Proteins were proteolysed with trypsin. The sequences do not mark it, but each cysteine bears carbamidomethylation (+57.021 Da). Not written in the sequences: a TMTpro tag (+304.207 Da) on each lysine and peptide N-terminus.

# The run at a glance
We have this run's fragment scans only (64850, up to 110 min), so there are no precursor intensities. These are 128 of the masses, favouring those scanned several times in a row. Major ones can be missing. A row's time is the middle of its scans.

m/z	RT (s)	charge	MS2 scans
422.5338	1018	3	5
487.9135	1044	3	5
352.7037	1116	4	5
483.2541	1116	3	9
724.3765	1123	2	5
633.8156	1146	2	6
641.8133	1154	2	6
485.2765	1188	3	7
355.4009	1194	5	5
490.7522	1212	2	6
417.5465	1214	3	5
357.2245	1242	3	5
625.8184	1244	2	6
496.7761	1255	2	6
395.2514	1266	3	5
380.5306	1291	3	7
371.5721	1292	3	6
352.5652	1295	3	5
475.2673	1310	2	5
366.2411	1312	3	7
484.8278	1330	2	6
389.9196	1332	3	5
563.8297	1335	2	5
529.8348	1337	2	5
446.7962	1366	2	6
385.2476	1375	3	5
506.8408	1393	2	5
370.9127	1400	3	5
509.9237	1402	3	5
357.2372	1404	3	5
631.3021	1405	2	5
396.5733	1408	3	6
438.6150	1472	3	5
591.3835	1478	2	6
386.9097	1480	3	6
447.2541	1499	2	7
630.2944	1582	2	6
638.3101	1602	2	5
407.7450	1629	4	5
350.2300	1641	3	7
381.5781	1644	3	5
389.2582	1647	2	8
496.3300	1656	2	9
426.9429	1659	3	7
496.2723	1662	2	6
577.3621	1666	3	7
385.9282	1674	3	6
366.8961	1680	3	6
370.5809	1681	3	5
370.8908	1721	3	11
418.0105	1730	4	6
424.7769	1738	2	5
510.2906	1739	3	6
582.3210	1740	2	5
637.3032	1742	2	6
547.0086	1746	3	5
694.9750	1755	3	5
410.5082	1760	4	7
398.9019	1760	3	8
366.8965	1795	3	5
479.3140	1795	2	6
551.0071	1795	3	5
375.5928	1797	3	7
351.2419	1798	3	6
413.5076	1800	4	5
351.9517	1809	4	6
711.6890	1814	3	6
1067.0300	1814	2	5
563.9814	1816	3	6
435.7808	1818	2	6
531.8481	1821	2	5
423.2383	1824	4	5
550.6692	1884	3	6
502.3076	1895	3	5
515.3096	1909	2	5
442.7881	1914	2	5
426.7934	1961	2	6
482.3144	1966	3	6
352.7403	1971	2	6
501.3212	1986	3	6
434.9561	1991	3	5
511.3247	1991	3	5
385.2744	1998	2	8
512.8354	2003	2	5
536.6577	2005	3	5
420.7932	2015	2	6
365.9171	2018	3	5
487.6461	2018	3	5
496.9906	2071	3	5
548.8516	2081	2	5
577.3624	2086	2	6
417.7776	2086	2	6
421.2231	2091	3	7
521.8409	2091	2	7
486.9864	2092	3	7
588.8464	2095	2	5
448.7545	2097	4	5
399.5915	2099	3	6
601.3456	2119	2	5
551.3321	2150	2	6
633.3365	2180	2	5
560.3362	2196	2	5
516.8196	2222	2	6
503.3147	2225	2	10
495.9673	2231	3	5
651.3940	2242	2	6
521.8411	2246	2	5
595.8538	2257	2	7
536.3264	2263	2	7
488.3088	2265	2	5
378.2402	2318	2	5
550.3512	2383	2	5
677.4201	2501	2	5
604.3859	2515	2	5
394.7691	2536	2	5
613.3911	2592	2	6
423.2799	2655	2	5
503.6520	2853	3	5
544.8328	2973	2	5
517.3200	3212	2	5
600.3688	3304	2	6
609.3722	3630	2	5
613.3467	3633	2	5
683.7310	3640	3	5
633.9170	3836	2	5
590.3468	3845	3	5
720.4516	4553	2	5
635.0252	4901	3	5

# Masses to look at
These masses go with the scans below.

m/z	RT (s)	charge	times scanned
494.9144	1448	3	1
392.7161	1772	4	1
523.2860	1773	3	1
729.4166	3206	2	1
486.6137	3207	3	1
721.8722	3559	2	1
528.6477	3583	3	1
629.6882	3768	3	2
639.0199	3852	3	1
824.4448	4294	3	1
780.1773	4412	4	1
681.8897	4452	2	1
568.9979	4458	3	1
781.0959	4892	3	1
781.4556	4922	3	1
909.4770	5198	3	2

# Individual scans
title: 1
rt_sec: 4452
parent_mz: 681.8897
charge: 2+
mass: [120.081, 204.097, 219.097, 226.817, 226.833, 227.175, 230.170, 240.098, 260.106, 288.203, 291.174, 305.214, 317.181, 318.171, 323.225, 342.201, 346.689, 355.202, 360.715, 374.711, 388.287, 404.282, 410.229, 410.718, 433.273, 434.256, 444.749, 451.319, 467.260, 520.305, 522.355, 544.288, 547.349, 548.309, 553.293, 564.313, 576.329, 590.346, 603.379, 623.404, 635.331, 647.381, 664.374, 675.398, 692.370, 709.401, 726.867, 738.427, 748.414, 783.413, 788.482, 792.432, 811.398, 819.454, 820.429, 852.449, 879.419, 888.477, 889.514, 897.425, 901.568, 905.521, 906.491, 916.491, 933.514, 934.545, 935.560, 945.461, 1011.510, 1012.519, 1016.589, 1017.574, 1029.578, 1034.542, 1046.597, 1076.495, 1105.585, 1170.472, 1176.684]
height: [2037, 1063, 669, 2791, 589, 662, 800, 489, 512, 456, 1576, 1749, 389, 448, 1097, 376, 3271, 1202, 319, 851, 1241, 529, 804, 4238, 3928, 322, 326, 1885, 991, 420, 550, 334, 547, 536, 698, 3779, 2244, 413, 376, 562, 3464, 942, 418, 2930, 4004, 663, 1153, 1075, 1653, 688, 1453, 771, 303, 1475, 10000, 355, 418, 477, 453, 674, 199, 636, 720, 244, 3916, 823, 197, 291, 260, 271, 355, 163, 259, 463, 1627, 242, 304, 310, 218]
Fragment matches:
| m/z | ion |
|---|---|
| 204.097 | y2 |
| 305.214 | intact tag |
| 317.181 | y3 |
| 433.273 | b1 |
| 564.313 | b2 |
| 664.374 | a3 |
| 692.370 | b3 |
| 792.432 | a4 |
| 820.429 | b4 |
| 905.521 | a5 |
| 916.491 | b5-NH3 |
| 933.514 | b5 |
| 1029.578 | b6-NH3 |
| 1046.597 | b6 |
ID: QMQQILINA
Estimated confidence: 99%
Runners-up: nothing close

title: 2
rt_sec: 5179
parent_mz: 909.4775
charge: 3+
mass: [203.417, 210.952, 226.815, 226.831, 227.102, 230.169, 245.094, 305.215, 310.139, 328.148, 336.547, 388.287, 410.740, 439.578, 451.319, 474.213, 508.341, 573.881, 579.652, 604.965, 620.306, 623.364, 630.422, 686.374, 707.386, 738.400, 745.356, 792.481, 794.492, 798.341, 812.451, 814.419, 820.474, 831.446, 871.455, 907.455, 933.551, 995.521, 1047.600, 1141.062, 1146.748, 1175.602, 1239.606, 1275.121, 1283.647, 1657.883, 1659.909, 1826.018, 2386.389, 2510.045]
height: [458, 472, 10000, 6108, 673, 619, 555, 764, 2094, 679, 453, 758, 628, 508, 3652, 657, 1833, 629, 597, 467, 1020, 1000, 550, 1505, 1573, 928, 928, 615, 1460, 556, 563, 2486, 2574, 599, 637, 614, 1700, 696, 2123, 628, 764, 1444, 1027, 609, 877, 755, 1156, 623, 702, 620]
Fragment matches:
| m/z | ion |
|---|---|
| 305.215 | intact tag |
| 310.139 | internal-PET-H2O |
| 328.148 | internal-PET |
| 451.319 | y1 |
| 508.341 | y2 |
| 620.306 | y8^2 |
| 623.364 | y3 |
| 707.386 | b4 |
| 738.400 | y4 |
| 792.481 | a5 |
| 820.474 | b5 |
| 907.455 | y5-NH3 |
| 933.551 | b6 |
| 995.521 | y6 |
| 1047.600 | b7 |
| 1175.602 | y8-CH4SO |
| 1239.606 | y8 |
ID: SVSELLNPETLPM[Oxidation]AWDN[Deamidated]GK
Estimated confidence: 90%
Runners-up: nothing close

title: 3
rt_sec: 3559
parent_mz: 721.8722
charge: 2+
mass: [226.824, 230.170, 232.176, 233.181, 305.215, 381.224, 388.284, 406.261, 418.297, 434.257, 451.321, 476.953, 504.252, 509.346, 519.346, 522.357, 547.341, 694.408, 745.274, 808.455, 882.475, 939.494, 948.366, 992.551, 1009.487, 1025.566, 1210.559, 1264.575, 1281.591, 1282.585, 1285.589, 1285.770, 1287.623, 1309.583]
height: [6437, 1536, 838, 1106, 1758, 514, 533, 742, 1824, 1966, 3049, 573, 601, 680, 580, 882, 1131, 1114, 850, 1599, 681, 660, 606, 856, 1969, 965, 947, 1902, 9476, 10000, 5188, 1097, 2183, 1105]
Fragment matches:
| m/z | ion |
|---|---|
| 305.215 | intact tag |
| 406.261 | a1 |
| 434.257 | b1 |
| 504.252 | y4 |
| 519.346 | a2 |
| 547.341 | b2 |
| 694.408 | b3 |
| 808.455 | b4 |
| 939.494 | b5 |
| 1009.487 | y8 |
ID: EIFNMSNQR
Estimated confidence: 99%
Runners-up: nothing close

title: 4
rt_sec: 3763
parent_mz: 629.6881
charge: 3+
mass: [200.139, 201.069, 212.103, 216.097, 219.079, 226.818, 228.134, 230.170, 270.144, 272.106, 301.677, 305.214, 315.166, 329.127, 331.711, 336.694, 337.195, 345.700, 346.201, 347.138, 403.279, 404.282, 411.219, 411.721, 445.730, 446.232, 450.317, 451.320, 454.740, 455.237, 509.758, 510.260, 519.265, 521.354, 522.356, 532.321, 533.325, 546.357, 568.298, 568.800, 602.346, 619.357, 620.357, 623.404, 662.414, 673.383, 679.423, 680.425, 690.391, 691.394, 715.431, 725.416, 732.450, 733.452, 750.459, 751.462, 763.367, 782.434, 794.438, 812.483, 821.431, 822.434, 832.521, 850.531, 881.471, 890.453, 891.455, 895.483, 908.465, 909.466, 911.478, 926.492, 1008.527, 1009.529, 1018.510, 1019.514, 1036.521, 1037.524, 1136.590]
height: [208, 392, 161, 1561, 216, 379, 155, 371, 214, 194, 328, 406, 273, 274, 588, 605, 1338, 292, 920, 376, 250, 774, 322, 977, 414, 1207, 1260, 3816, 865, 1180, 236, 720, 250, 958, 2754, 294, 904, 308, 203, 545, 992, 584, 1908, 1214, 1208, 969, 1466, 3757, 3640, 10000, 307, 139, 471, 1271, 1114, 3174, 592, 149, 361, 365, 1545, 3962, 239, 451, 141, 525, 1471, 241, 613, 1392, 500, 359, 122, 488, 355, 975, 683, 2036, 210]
Fragment matches:
| m/z | ion |
|---|---|
| 200.139 | internal-QV-CO |
| 201.069 | internal-MS-H2O |
| 216.097 | internal-SQ |
| 219.079 | internal-MS |
| 228.134 | internal-QV |
| 305.214 | intact tag |
| 315.166 | internal-SQV |
| 329.127 | internal-MSQ-H2O |
| 331.711 | y4-H2O^2 |
| 347.138 | internal-MSQ |
| 404.282 | b1 |
| 451.320 | y1 |
| 522.356 | y2 |
| 533.325 | b2 |
| 602.346 | b3-H2O |
| 620.357 | b3 |
| 623.404 | y3 |
| 662.414 | y4-H2O |
| 673.383 | b4-H2O |
| 680.425 | y4 |
| 691.394 | b4 |
| 733.452 | y5-H2O |
| 751.462 | y5 |
| 794.438 | a5 |
| 822.434 | b5 |
| 832.521 | y6-H2O |
| 850.531 | y6 |
| 881.471 | a6 |
| 891.455 | b6-H2O |
| 909.466 | b6 |
| 1009.529 | a7 |
| 1019.514 | b7-H2O |
| 1037.524 | b7 |
| 1136.590 | b8 |
ID: VESAMSQVAGTAK
Estimated confidence: 99%
Runners-up: nothing close
Looks chimeric with: FQTTEYPTYK/3 at m/z 629.34, with y3 715.431, b4 782.434, y4 812.483, b5 911.478

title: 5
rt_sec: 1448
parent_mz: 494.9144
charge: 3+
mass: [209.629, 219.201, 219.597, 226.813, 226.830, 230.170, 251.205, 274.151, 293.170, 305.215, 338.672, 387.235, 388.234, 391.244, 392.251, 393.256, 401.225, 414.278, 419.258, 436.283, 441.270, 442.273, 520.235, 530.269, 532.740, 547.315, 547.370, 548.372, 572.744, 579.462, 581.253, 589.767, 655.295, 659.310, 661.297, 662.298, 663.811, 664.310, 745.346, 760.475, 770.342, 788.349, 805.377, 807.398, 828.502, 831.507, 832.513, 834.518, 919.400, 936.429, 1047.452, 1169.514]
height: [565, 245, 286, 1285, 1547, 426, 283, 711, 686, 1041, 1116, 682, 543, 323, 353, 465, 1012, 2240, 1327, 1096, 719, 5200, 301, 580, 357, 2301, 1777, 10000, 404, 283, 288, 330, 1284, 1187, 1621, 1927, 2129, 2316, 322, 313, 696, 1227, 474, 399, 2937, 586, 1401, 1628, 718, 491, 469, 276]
Fragment matches:
| m/z | ion |
|---|---|
| 209.629 | y3^2 |
| 274.151 | y4^2 |
| 305.215 | intact tag |
| 338.672 | y5^2 |
| 401.225 | y3-NH3 |
| 419.258 | b1 |
| 530.269 | y4-NH3 |
| 532.740 | y8^2 |
| 547.315 | b2 |
| 659.310 | y5-NH3 |
| 788.349 | y6-NH3 |
| 805.377 | y6 |
| 807.398 | b4 |
| 1047.452 | y8-NH3 |
ID: NQMEEESRR
Estimated confidence: 99%
Runners-up: nothing close

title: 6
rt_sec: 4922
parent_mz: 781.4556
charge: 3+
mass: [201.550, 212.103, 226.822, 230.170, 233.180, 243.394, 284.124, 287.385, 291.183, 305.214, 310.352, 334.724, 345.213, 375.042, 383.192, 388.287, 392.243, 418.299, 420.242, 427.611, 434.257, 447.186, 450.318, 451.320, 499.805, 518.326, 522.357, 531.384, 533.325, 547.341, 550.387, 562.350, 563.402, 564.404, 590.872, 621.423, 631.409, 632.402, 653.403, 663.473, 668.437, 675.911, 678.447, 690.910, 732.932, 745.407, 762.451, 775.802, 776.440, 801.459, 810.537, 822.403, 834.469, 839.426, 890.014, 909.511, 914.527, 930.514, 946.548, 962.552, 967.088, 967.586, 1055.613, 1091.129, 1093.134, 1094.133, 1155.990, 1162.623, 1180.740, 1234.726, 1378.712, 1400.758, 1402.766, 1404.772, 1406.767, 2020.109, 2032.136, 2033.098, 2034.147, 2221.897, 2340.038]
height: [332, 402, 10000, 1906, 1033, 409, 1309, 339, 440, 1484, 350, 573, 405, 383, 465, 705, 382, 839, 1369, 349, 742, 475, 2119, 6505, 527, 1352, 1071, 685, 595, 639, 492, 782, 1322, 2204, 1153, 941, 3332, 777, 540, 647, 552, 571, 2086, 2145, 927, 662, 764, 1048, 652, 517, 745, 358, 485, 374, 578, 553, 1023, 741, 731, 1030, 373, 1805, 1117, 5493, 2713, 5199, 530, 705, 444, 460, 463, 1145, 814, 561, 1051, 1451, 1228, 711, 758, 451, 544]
Fragment matches:
| m/z | ion |
|---|---|
| 305.214 | intact tag |
| 392.243 | b1 |
| 451.320 | y1 |
| 550.387 | y2 |
| 562.350 | b3 |
| 590.872 | y7^2 |
| 663.473 | y3 |
| 690.910 | y9^2 |
| 810.537 | y4 |
| 834.469 | y12^2 |
| 962.552 | b7 |
| 1162.623 | b9 |
| 1180.740 | y7 |
| 1400.758 | b11-NH3 |
ID: SGILATDAEVRDFIVK
Estimated confidence: 99%
Runners-up: nothing close

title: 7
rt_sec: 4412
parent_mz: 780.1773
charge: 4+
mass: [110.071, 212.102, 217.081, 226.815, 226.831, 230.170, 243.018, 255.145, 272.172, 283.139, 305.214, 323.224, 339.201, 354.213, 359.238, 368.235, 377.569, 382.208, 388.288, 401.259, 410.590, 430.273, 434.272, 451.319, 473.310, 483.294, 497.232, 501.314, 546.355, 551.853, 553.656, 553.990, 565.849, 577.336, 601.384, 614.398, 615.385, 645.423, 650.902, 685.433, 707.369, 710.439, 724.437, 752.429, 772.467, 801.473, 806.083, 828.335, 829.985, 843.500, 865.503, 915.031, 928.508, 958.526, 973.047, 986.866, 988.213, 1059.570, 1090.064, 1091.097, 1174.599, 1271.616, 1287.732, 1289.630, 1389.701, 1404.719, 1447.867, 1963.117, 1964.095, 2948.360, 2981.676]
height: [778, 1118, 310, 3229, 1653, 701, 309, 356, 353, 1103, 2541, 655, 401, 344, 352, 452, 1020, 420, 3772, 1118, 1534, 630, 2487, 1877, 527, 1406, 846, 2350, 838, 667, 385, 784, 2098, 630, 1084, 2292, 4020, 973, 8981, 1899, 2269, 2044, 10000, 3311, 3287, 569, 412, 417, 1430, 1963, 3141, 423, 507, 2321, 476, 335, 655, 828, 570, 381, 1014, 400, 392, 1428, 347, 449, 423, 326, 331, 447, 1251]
Fragment matches:
| m/z | ion |
|---|---|
| 110.071 | imm. H |
| 212.102 | internal-PGG |
| 217.081 | internal-DT |
| 283.139 | internal-PGGA |
| 305.214 | intact tag |
| 359.238 | y3 |
| 377.569 | b5^3 |
| 382.208 | internal-PGGAV |
| 410.590 | b6^3 |
| 430.273 | y4 |
| 434.272 | b7^3 |
| 473.310 | b3^2 |
| 483.294 | b8^3 |
| 497.232 | internal-PGGAVD |
| 501.314 | y5 |
| 553.656 | b11^3 |
| 565.849 | b5^2 |
| 577.336 | b12^3 |
| 614.398 | y6 |
| 615.385 | b6^2 |
| 650.902 | b7^2 |
| 685.433 | y7 |
| 724.437 | b8^2 |
| 772.467 | y8 |
| 801.473 | b10^2 |
| 829.985 | b11^2 |
| 843.500 | y9 |
| 865.503 | b12^2 |
| 915.031 | b13^2 |
| 958.526 | y10 |
| 1059.570 | y11 |
| 1174.599 | y12 |
| 1271.616 | y13-H2O |
| 1289.630 | y13 |
| 1447.867 | b8 |
ID: KHAGQVAFPGGAVDDTDASAIAAALR
Estimated confidence: 99%
Runners-up: nothing close

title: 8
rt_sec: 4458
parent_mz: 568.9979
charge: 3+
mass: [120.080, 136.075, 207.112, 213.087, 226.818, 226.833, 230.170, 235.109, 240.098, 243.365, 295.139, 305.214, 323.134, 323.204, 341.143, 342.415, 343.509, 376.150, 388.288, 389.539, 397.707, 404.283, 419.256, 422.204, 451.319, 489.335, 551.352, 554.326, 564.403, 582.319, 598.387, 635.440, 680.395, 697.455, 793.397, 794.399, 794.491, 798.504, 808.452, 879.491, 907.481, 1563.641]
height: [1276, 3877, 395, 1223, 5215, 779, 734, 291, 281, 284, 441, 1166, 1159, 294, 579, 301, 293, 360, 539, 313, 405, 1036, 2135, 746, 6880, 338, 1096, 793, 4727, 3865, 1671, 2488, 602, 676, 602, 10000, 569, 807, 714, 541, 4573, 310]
Fragment matches:
| m/z | ion |
|---|---|
| 136.075 | imm. Y |
| 207.112 | internal-YA-CO |
| 213.087 | internal-PD |
| 235.109 | internal-YA |
| 305.214 | intact tag |
| 376.150 | internal-YPD |
| 419.256 | b1 |
| 451.319 | y1 |
| 554.326 | a2 |
| 564.403 | y2 |
| 582.319 | b2 |
| 635.440 | y3 |
| 794.399 | b4 |
| 798.504 | y4 |
| 879.491 | a5 |
| 907.481 | b5 |
ID: NYPDIYALK
Estimated confidence: 99%
Runners-up: nothing close

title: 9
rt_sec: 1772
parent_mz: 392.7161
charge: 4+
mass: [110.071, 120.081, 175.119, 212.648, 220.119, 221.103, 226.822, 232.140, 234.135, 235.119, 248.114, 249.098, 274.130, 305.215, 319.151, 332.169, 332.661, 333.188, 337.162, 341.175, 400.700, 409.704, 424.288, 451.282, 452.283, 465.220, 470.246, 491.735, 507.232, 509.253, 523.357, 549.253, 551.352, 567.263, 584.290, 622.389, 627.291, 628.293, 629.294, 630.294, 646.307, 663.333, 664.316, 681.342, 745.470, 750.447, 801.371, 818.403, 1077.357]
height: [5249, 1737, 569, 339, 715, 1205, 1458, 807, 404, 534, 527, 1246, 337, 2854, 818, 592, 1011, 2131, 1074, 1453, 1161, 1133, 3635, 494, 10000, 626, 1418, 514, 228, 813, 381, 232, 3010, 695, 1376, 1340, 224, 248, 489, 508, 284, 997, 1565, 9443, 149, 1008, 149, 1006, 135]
Fragment matches:
| m/z | ion |
|---|---|
| 110.071 | imm. H |
| 120.081 | imm. F |
| 175.119 | y1 |
| 232.140 | y2 |
| 235.119 | internal-HP |
| 305.215 | intact tag |
| 332.169 | y6-H2O^2 |
| 332.661 | y6-NH3^2 |
| 333.188 | y3 |
| 337.162 | internal-AQH |
| 341.175 | y6^2 |
| 400.700 | y7-H2O^2 |
| 409.704 | y7^2 |
| 424.288 | a1 |
| 452.283 | b1 |
| 465.220 | y8-NH3^2 |
| 470.246 | y4 |
| 507.232 | internal-PNHTG |
| 509.253 | y9^2 |
| 523.357 | a2 |
| 551.352 | b2 |
| 567.263 | y5-NH3 |
| 584.290 | y5 |
| 622.389 | b3 |
| 663.333 | y6-H2O |
| 664.316 | y6-NH3 |
| 681.342 | y6 |
| 750.447 | b4 |
| 801.371 | y7-NH3 |
| 818.403 | y7 |
ID: FVAQHPNHTGR
Estimated confidence: 99%
Runners-up: nothing close

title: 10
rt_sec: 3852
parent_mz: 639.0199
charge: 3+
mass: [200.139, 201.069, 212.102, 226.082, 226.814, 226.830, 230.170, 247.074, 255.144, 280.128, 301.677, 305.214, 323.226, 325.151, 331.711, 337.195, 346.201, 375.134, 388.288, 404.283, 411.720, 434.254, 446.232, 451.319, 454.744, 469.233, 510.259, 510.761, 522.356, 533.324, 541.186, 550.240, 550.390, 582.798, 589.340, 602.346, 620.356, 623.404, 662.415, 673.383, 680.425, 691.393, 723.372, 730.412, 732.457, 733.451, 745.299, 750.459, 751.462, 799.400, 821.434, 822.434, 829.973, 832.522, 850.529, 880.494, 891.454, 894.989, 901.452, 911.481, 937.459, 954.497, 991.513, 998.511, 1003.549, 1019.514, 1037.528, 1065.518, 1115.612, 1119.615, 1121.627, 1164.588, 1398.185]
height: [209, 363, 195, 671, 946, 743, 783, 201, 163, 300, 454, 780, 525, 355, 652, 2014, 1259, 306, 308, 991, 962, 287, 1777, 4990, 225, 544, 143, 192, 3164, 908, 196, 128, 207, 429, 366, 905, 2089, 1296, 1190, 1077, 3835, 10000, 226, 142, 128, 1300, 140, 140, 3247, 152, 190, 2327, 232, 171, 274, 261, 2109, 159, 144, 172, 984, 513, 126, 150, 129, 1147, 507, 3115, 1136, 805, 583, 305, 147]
Compared with scan 4, this peptide measures about 28.00 Da heavier. Recurring here: that scan's b4, b5, y1, y2, y3, y4, y5 and y6. Moved by the same mass: scan 4's b6 to 937.459, b7 to 1065.518, b8 to 1164.588.
Fragment matches:
| m/z | ion |
|---|---|
| 247.074 | internal-MS[Formyl] |
| 305.214 | intact tag |
| 331.711 | y4-H2O^2 |
| 375.134 | internal-MS[Formyl]Q |
| 404.283 | b1 |
| 451.319 | y1 |
| 522.356 | y2 |
| 533.324 | b2 |
| 602.346 | b3-H2O |
| 620.356 | b3 |
| 623.404 | y3 |
| 662.415 | y4-H2O |
| 673.383 | b4-H2O |
| 680.425 | y4 |
| 691.393 | b4 |
| 733.451 | y5-H2O |
| 751.462 | y5 |
| 822.434 | b5 |
| 832.522 | y6-H2O |
| 850.529 | y6 |
| 937.459 | b6 |
| 1037.528 | a7 |
| 1065.518 | b7 |
| 1164.588 | b8 |
ID: VESAMS[Formyl]QVAGTAK
Estimated confidence: 90%
Runners-up: nothing close

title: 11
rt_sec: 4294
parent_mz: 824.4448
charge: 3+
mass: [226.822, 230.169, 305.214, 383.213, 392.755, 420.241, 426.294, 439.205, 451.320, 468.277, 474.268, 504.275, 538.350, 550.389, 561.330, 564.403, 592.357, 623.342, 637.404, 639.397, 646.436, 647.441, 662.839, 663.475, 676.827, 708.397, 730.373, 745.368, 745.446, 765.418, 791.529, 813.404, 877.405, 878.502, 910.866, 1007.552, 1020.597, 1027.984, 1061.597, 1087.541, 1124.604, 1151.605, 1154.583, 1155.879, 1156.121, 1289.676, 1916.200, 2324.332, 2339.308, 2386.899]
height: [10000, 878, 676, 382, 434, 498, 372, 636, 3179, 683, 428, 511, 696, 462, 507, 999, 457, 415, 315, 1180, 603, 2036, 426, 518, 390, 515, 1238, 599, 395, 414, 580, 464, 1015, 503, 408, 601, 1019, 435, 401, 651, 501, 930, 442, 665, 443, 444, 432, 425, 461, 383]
Fragment matches:
| m/z | ion |
|---|---|
| 305.214 | intact tag |
| 451.320 | y1 |
| 468.277 | b1 |
| 564.403 | y2 |
| 663.475 | y3 |
| 676.827 | b8^2 |
| 730.373 | b3 |
| 791.529 | y4 |
| 813.404 | b4-CH4SO |
| 877.405 | b4 |
| 1020.597 | y6 |
| 1087.541 | b6 |
| 1151.605 | b7-CH4SO |
ID: YFDM[Oxidation]PLQHVNDQVLK
Estimated confidence: 99%
Runners-up: nothing close

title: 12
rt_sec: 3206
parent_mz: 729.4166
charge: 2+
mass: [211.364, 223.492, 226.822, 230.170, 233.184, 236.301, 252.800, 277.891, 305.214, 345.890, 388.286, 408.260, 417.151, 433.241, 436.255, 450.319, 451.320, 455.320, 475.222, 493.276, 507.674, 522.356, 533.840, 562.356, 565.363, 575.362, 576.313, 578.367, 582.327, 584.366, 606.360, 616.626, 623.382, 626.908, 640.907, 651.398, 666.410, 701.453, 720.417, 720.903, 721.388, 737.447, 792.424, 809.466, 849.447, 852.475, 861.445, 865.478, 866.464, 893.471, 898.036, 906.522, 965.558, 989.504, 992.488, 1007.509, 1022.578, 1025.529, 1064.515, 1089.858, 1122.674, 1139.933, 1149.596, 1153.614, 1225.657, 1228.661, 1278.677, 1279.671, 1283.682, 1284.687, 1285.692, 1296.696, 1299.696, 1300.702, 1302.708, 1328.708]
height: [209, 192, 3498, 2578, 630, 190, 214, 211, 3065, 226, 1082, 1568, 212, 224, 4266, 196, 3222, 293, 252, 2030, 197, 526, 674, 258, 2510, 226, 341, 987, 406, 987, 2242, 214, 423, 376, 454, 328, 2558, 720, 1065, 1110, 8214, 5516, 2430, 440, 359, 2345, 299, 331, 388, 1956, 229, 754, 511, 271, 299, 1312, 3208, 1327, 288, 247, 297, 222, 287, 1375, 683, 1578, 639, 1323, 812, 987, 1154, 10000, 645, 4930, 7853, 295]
Fragment matches:
| m/z | ion |
|---|---|
| 305.214 | intact tag |
| 408.260 | a1 |
| 436.255 | b1 |
| 451.320 | y1 |
| 493.276 | b2 |
| 565.363 | y2 |
| 578.367 | a3 |
| 606.360 | b3 |
| 666.410 | y3 |
| 720.417 | p-H2O^2 |
| 720.903 | p-NH3^2 |
| 721.388 | b4 |
| 737.447 | y4 |
| 792.424 | b5 |
| 852.475 | y5 |
| 865.478 | a6 |
| 893.471 | b6 |
| 965.558 | y6 |
| 989.504 | b7-H2O |
| 1007.509 | b7 |
| 1022.578 | y7 |
ID: MGLDATNK
Estimated confidence: 99%
Runners-up: nothing close

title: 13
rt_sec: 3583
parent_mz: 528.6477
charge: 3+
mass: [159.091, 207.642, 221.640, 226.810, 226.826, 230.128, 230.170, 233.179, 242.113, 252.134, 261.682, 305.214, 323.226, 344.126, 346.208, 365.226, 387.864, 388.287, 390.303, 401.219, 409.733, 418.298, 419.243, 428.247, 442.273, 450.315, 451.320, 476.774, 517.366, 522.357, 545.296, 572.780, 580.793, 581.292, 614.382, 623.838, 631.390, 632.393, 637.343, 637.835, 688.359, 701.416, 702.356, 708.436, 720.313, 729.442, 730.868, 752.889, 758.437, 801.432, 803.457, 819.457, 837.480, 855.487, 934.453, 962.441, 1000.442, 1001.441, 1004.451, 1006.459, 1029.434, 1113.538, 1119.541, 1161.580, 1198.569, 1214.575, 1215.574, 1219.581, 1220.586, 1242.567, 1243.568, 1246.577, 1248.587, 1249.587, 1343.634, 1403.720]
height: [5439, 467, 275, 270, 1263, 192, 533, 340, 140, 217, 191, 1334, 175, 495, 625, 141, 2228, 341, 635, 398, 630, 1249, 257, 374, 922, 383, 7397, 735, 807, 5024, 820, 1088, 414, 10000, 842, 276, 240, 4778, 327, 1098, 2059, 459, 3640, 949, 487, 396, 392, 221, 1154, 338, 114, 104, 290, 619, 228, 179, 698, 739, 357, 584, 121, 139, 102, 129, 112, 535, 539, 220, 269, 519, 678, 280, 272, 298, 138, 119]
Fragment matches:
| m/z | ion |
|---|---|
| 242.113 | internal-PGS |
| 252.134 | internal-PPG |
| 305.214 | intact tag |
| 390.303 | a1 |
| 418.298 | b1 |
| 419.243 | y5-H2O^2 |
| 428.247 | y5^2 |
| 451.320 | y1 |
| 476.774 | y6^2 |
| 517.366 | b2 |
| 614.382 | y2 |
| 632.393 | b3 |
| 701.416 | y3 |
| 729.442 | b4 |
| 758.437 | y4 |
| 837.480 | y5-H2O |
| 855.487 | y5 |
ID: IVDPPGSYK
Estimated confidence: 99%
Runners-up: nothing close

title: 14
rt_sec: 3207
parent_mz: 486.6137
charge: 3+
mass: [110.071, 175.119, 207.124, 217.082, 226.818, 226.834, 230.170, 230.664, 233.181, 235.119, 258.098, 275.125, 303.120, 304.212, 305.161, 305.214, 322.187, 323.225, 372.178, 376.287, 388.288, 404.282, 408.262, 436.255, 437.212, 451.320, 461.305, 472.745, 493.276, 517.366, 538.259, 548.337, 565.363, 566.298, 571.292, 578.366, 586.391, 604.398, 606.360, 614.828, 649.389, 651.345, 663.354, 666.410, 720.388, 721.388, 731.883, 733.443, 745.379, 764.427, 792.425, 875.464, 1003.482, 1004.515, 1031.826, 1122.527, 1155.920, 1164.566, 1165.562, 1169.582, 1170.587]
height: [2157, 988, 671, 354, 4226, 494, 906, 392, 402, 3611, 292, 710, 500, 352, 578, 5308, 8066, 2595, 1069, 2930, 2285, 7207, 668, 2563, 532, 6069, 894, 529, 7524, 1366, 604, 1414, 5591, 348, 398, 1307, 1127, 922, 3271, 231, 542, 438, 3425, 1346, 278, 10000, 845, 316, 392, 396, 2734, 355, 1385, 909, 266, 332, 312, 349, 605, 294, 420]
The same neutral mass as scan 12, at another charge and at about the same time. Shared peaks include that scan's b1, b2, b3, b4, b5, y1, y2 and y3.
Fragment matches:
| m/z | ion |
|---|---|
| 305.214 | intact tag |
| 408.262 | a1 |
| 436.255 | b1 |
| 451.320 | y1 |
| 493.276 | b2 |
| 548.337 | y2-NH3 |
| 565.363 | y2 |
| 578.366 | a3 |
| 606.360 | b3 |
| 649.389 | y3-NH3 |
| 666.410 | y3 |
| 721.388 | b4 |
| 764.427 | a5 |
| 792.425 | b5 |
| 875.464 | b6-H2O |
ID: MGLDATNK
Estimated confidence: 99%
Runners-up: nothing close

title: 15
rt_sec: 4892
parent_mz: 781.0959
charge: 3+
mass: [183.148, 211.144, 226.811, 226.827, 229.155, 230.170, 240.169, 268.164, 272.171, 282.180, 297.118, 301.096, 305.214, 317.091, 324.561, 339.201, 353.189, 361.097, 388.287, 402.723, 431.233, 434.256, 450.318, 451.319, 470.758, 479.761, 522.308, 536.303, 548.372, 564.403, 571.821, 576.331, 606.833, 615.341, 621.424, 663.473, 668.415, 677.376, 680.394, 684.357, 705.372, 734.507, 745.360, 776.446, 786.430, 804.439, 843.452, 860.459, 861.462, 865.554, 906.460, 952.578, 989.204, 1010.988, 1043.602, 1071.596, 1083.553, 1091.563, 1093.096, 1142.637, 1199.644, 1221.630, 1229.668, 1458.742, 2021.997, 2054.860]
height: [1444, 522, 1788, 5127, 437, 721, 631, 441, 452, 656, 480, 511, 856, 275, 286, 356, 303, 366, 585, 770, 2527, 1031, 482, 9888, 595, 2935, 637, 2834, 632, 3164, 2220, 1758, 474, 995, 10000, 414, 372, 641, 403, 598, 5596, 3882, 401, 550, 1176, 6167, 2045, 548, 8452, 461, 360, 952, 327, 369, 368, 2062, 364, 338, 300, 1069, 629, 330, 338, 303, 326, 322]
Fragment matches:
| m/z | ion |
|---|---|
| 183.148 | internal-PL-CO |
| 211.144 | internal-PL |
| 268.164 | internal-GPL |
| 282.180 | internal-PLA |
| 305.214 | intact tag |
| 339.201 | internal-GPLA |
| 434.256 | b1 |
| 451.319 | y1 |
| 564.403 | y2 |
| 576.331 | b3 |
| 621.424 | y3 |
| 677.376 | a4 |
| 705.372 | b4 |
| 734.507 | y4 |
| 776.446 | a5 |
| 786.430 | b5-H2O |
| 804.439 | b5 |
| 843.452 | b6-H2O |
| 861.462 | b6 |
| 865.554 | y5 |
| 952.578 | y6 |
| 1043.602 | a8 |
| 1071.596 | b8 |
| 1142.637 | b9 |
| 1199.644 | y8 |
| 1229.668 | b10 |
ID: EAAEVGPLASCSMLGIK
Estimated confidence: 99%
Runners-up: nothing close

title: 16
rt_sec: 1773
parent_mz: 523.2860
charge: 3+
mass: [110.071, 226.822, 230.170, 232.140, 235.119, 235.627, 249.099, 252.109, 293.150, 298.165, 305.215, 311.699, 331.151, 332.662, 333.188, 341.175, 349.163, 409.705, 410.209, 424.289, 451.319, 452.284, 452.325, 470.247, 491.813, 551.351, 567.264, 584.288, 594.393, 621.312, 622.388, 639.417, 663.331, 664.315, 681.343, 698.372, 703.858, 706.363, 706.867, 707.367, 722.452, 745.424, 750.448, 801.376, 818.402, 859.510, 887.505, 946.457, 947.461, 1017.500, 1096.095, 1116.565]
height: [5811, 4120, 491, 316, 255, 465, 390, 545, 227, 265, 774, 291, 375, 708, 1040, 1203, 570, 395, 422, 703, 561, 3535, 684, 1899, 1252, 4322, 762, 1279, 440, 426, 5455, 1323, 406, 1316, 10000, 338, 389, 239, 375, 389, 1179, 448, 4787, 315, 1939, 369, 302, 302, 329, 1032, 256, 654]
Same neutral mass as scan 9, at another charge and at about the same time. Recurring here: scan 9's y2, y3, y4, y5, y6, y6^2, y7 and y7^2.
Fragment matches:
| m/z | ion |
|---|---|
| 110.071 | imm. H |
| 232.140 | y2 |
| 235.119 | internal-HP |
| 235.627 | y4^2 |
| 252.109 | internal-NH |
| 305.215 | intact tag |
| 332.662 | y6-NH3^2 |
| 333.188 | y3 |
| 341.175 | y6^2 |
| 349.163 | internal-HPN |
| 409.705 | y7^2 |
| 424.289 | a1 |
| 452.284 | b1 |
| 470.247 | y4 |
| 551.351 | b2 |
| 567.264 | y5-NH3 |
| 584.288 | y5 |
| 594.393 | a3 |
| 622.388 | b3 |
| 663.331 | y6-H2O |
| 664.315 | y6-NH3 |
| 681.343 | y6 |
| 722.452 | a4 |
| 750.448 | b4 |
| 801.376 | y7-NH3 |
| 818.402 | y7 |
| 859.510 | a5 |
| 887.505 | b5 |
| 946.457 | y8 |
| 947.461 | y8 M+1 |
| 1017.500 | y9 |
| 1116.565 | y10 |
ID: FVAQHPNHTGR
Estimated confidence: 99%
Runners-up: nothing close

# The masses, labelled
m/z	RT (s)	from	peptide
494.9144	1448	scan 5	NQMEEESRR
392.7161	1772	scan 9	FVAQHPNHTGR
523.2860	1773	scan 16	FVAQHPNHTGR
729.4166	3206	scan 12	MGLDATNK
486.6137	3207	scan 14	MGLDATNK
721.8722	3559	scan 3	EIFNMSNQR
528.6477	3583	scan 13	IVDPPGSYK
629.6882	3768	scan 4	VESAMSQVAGTAK
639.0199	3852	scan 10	VESAMS[Formyl]QVAGTAK
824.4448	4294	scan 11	YFDM[Oxidation]PLQHVNDQVLK
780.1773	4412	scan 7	KHAGQVAFPGGAVDDTDASAIAAALR
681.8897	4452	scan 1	QMQQILINA
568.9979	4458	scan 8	NYPDIYALK
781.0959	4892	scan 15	EAAEVGPLASCSMLGIK
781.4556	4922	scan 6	SGILATDAEVRDFIVK
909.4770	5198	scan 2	SVSELLNPETLPM[Oxidation]AWDN[Deamidated]GK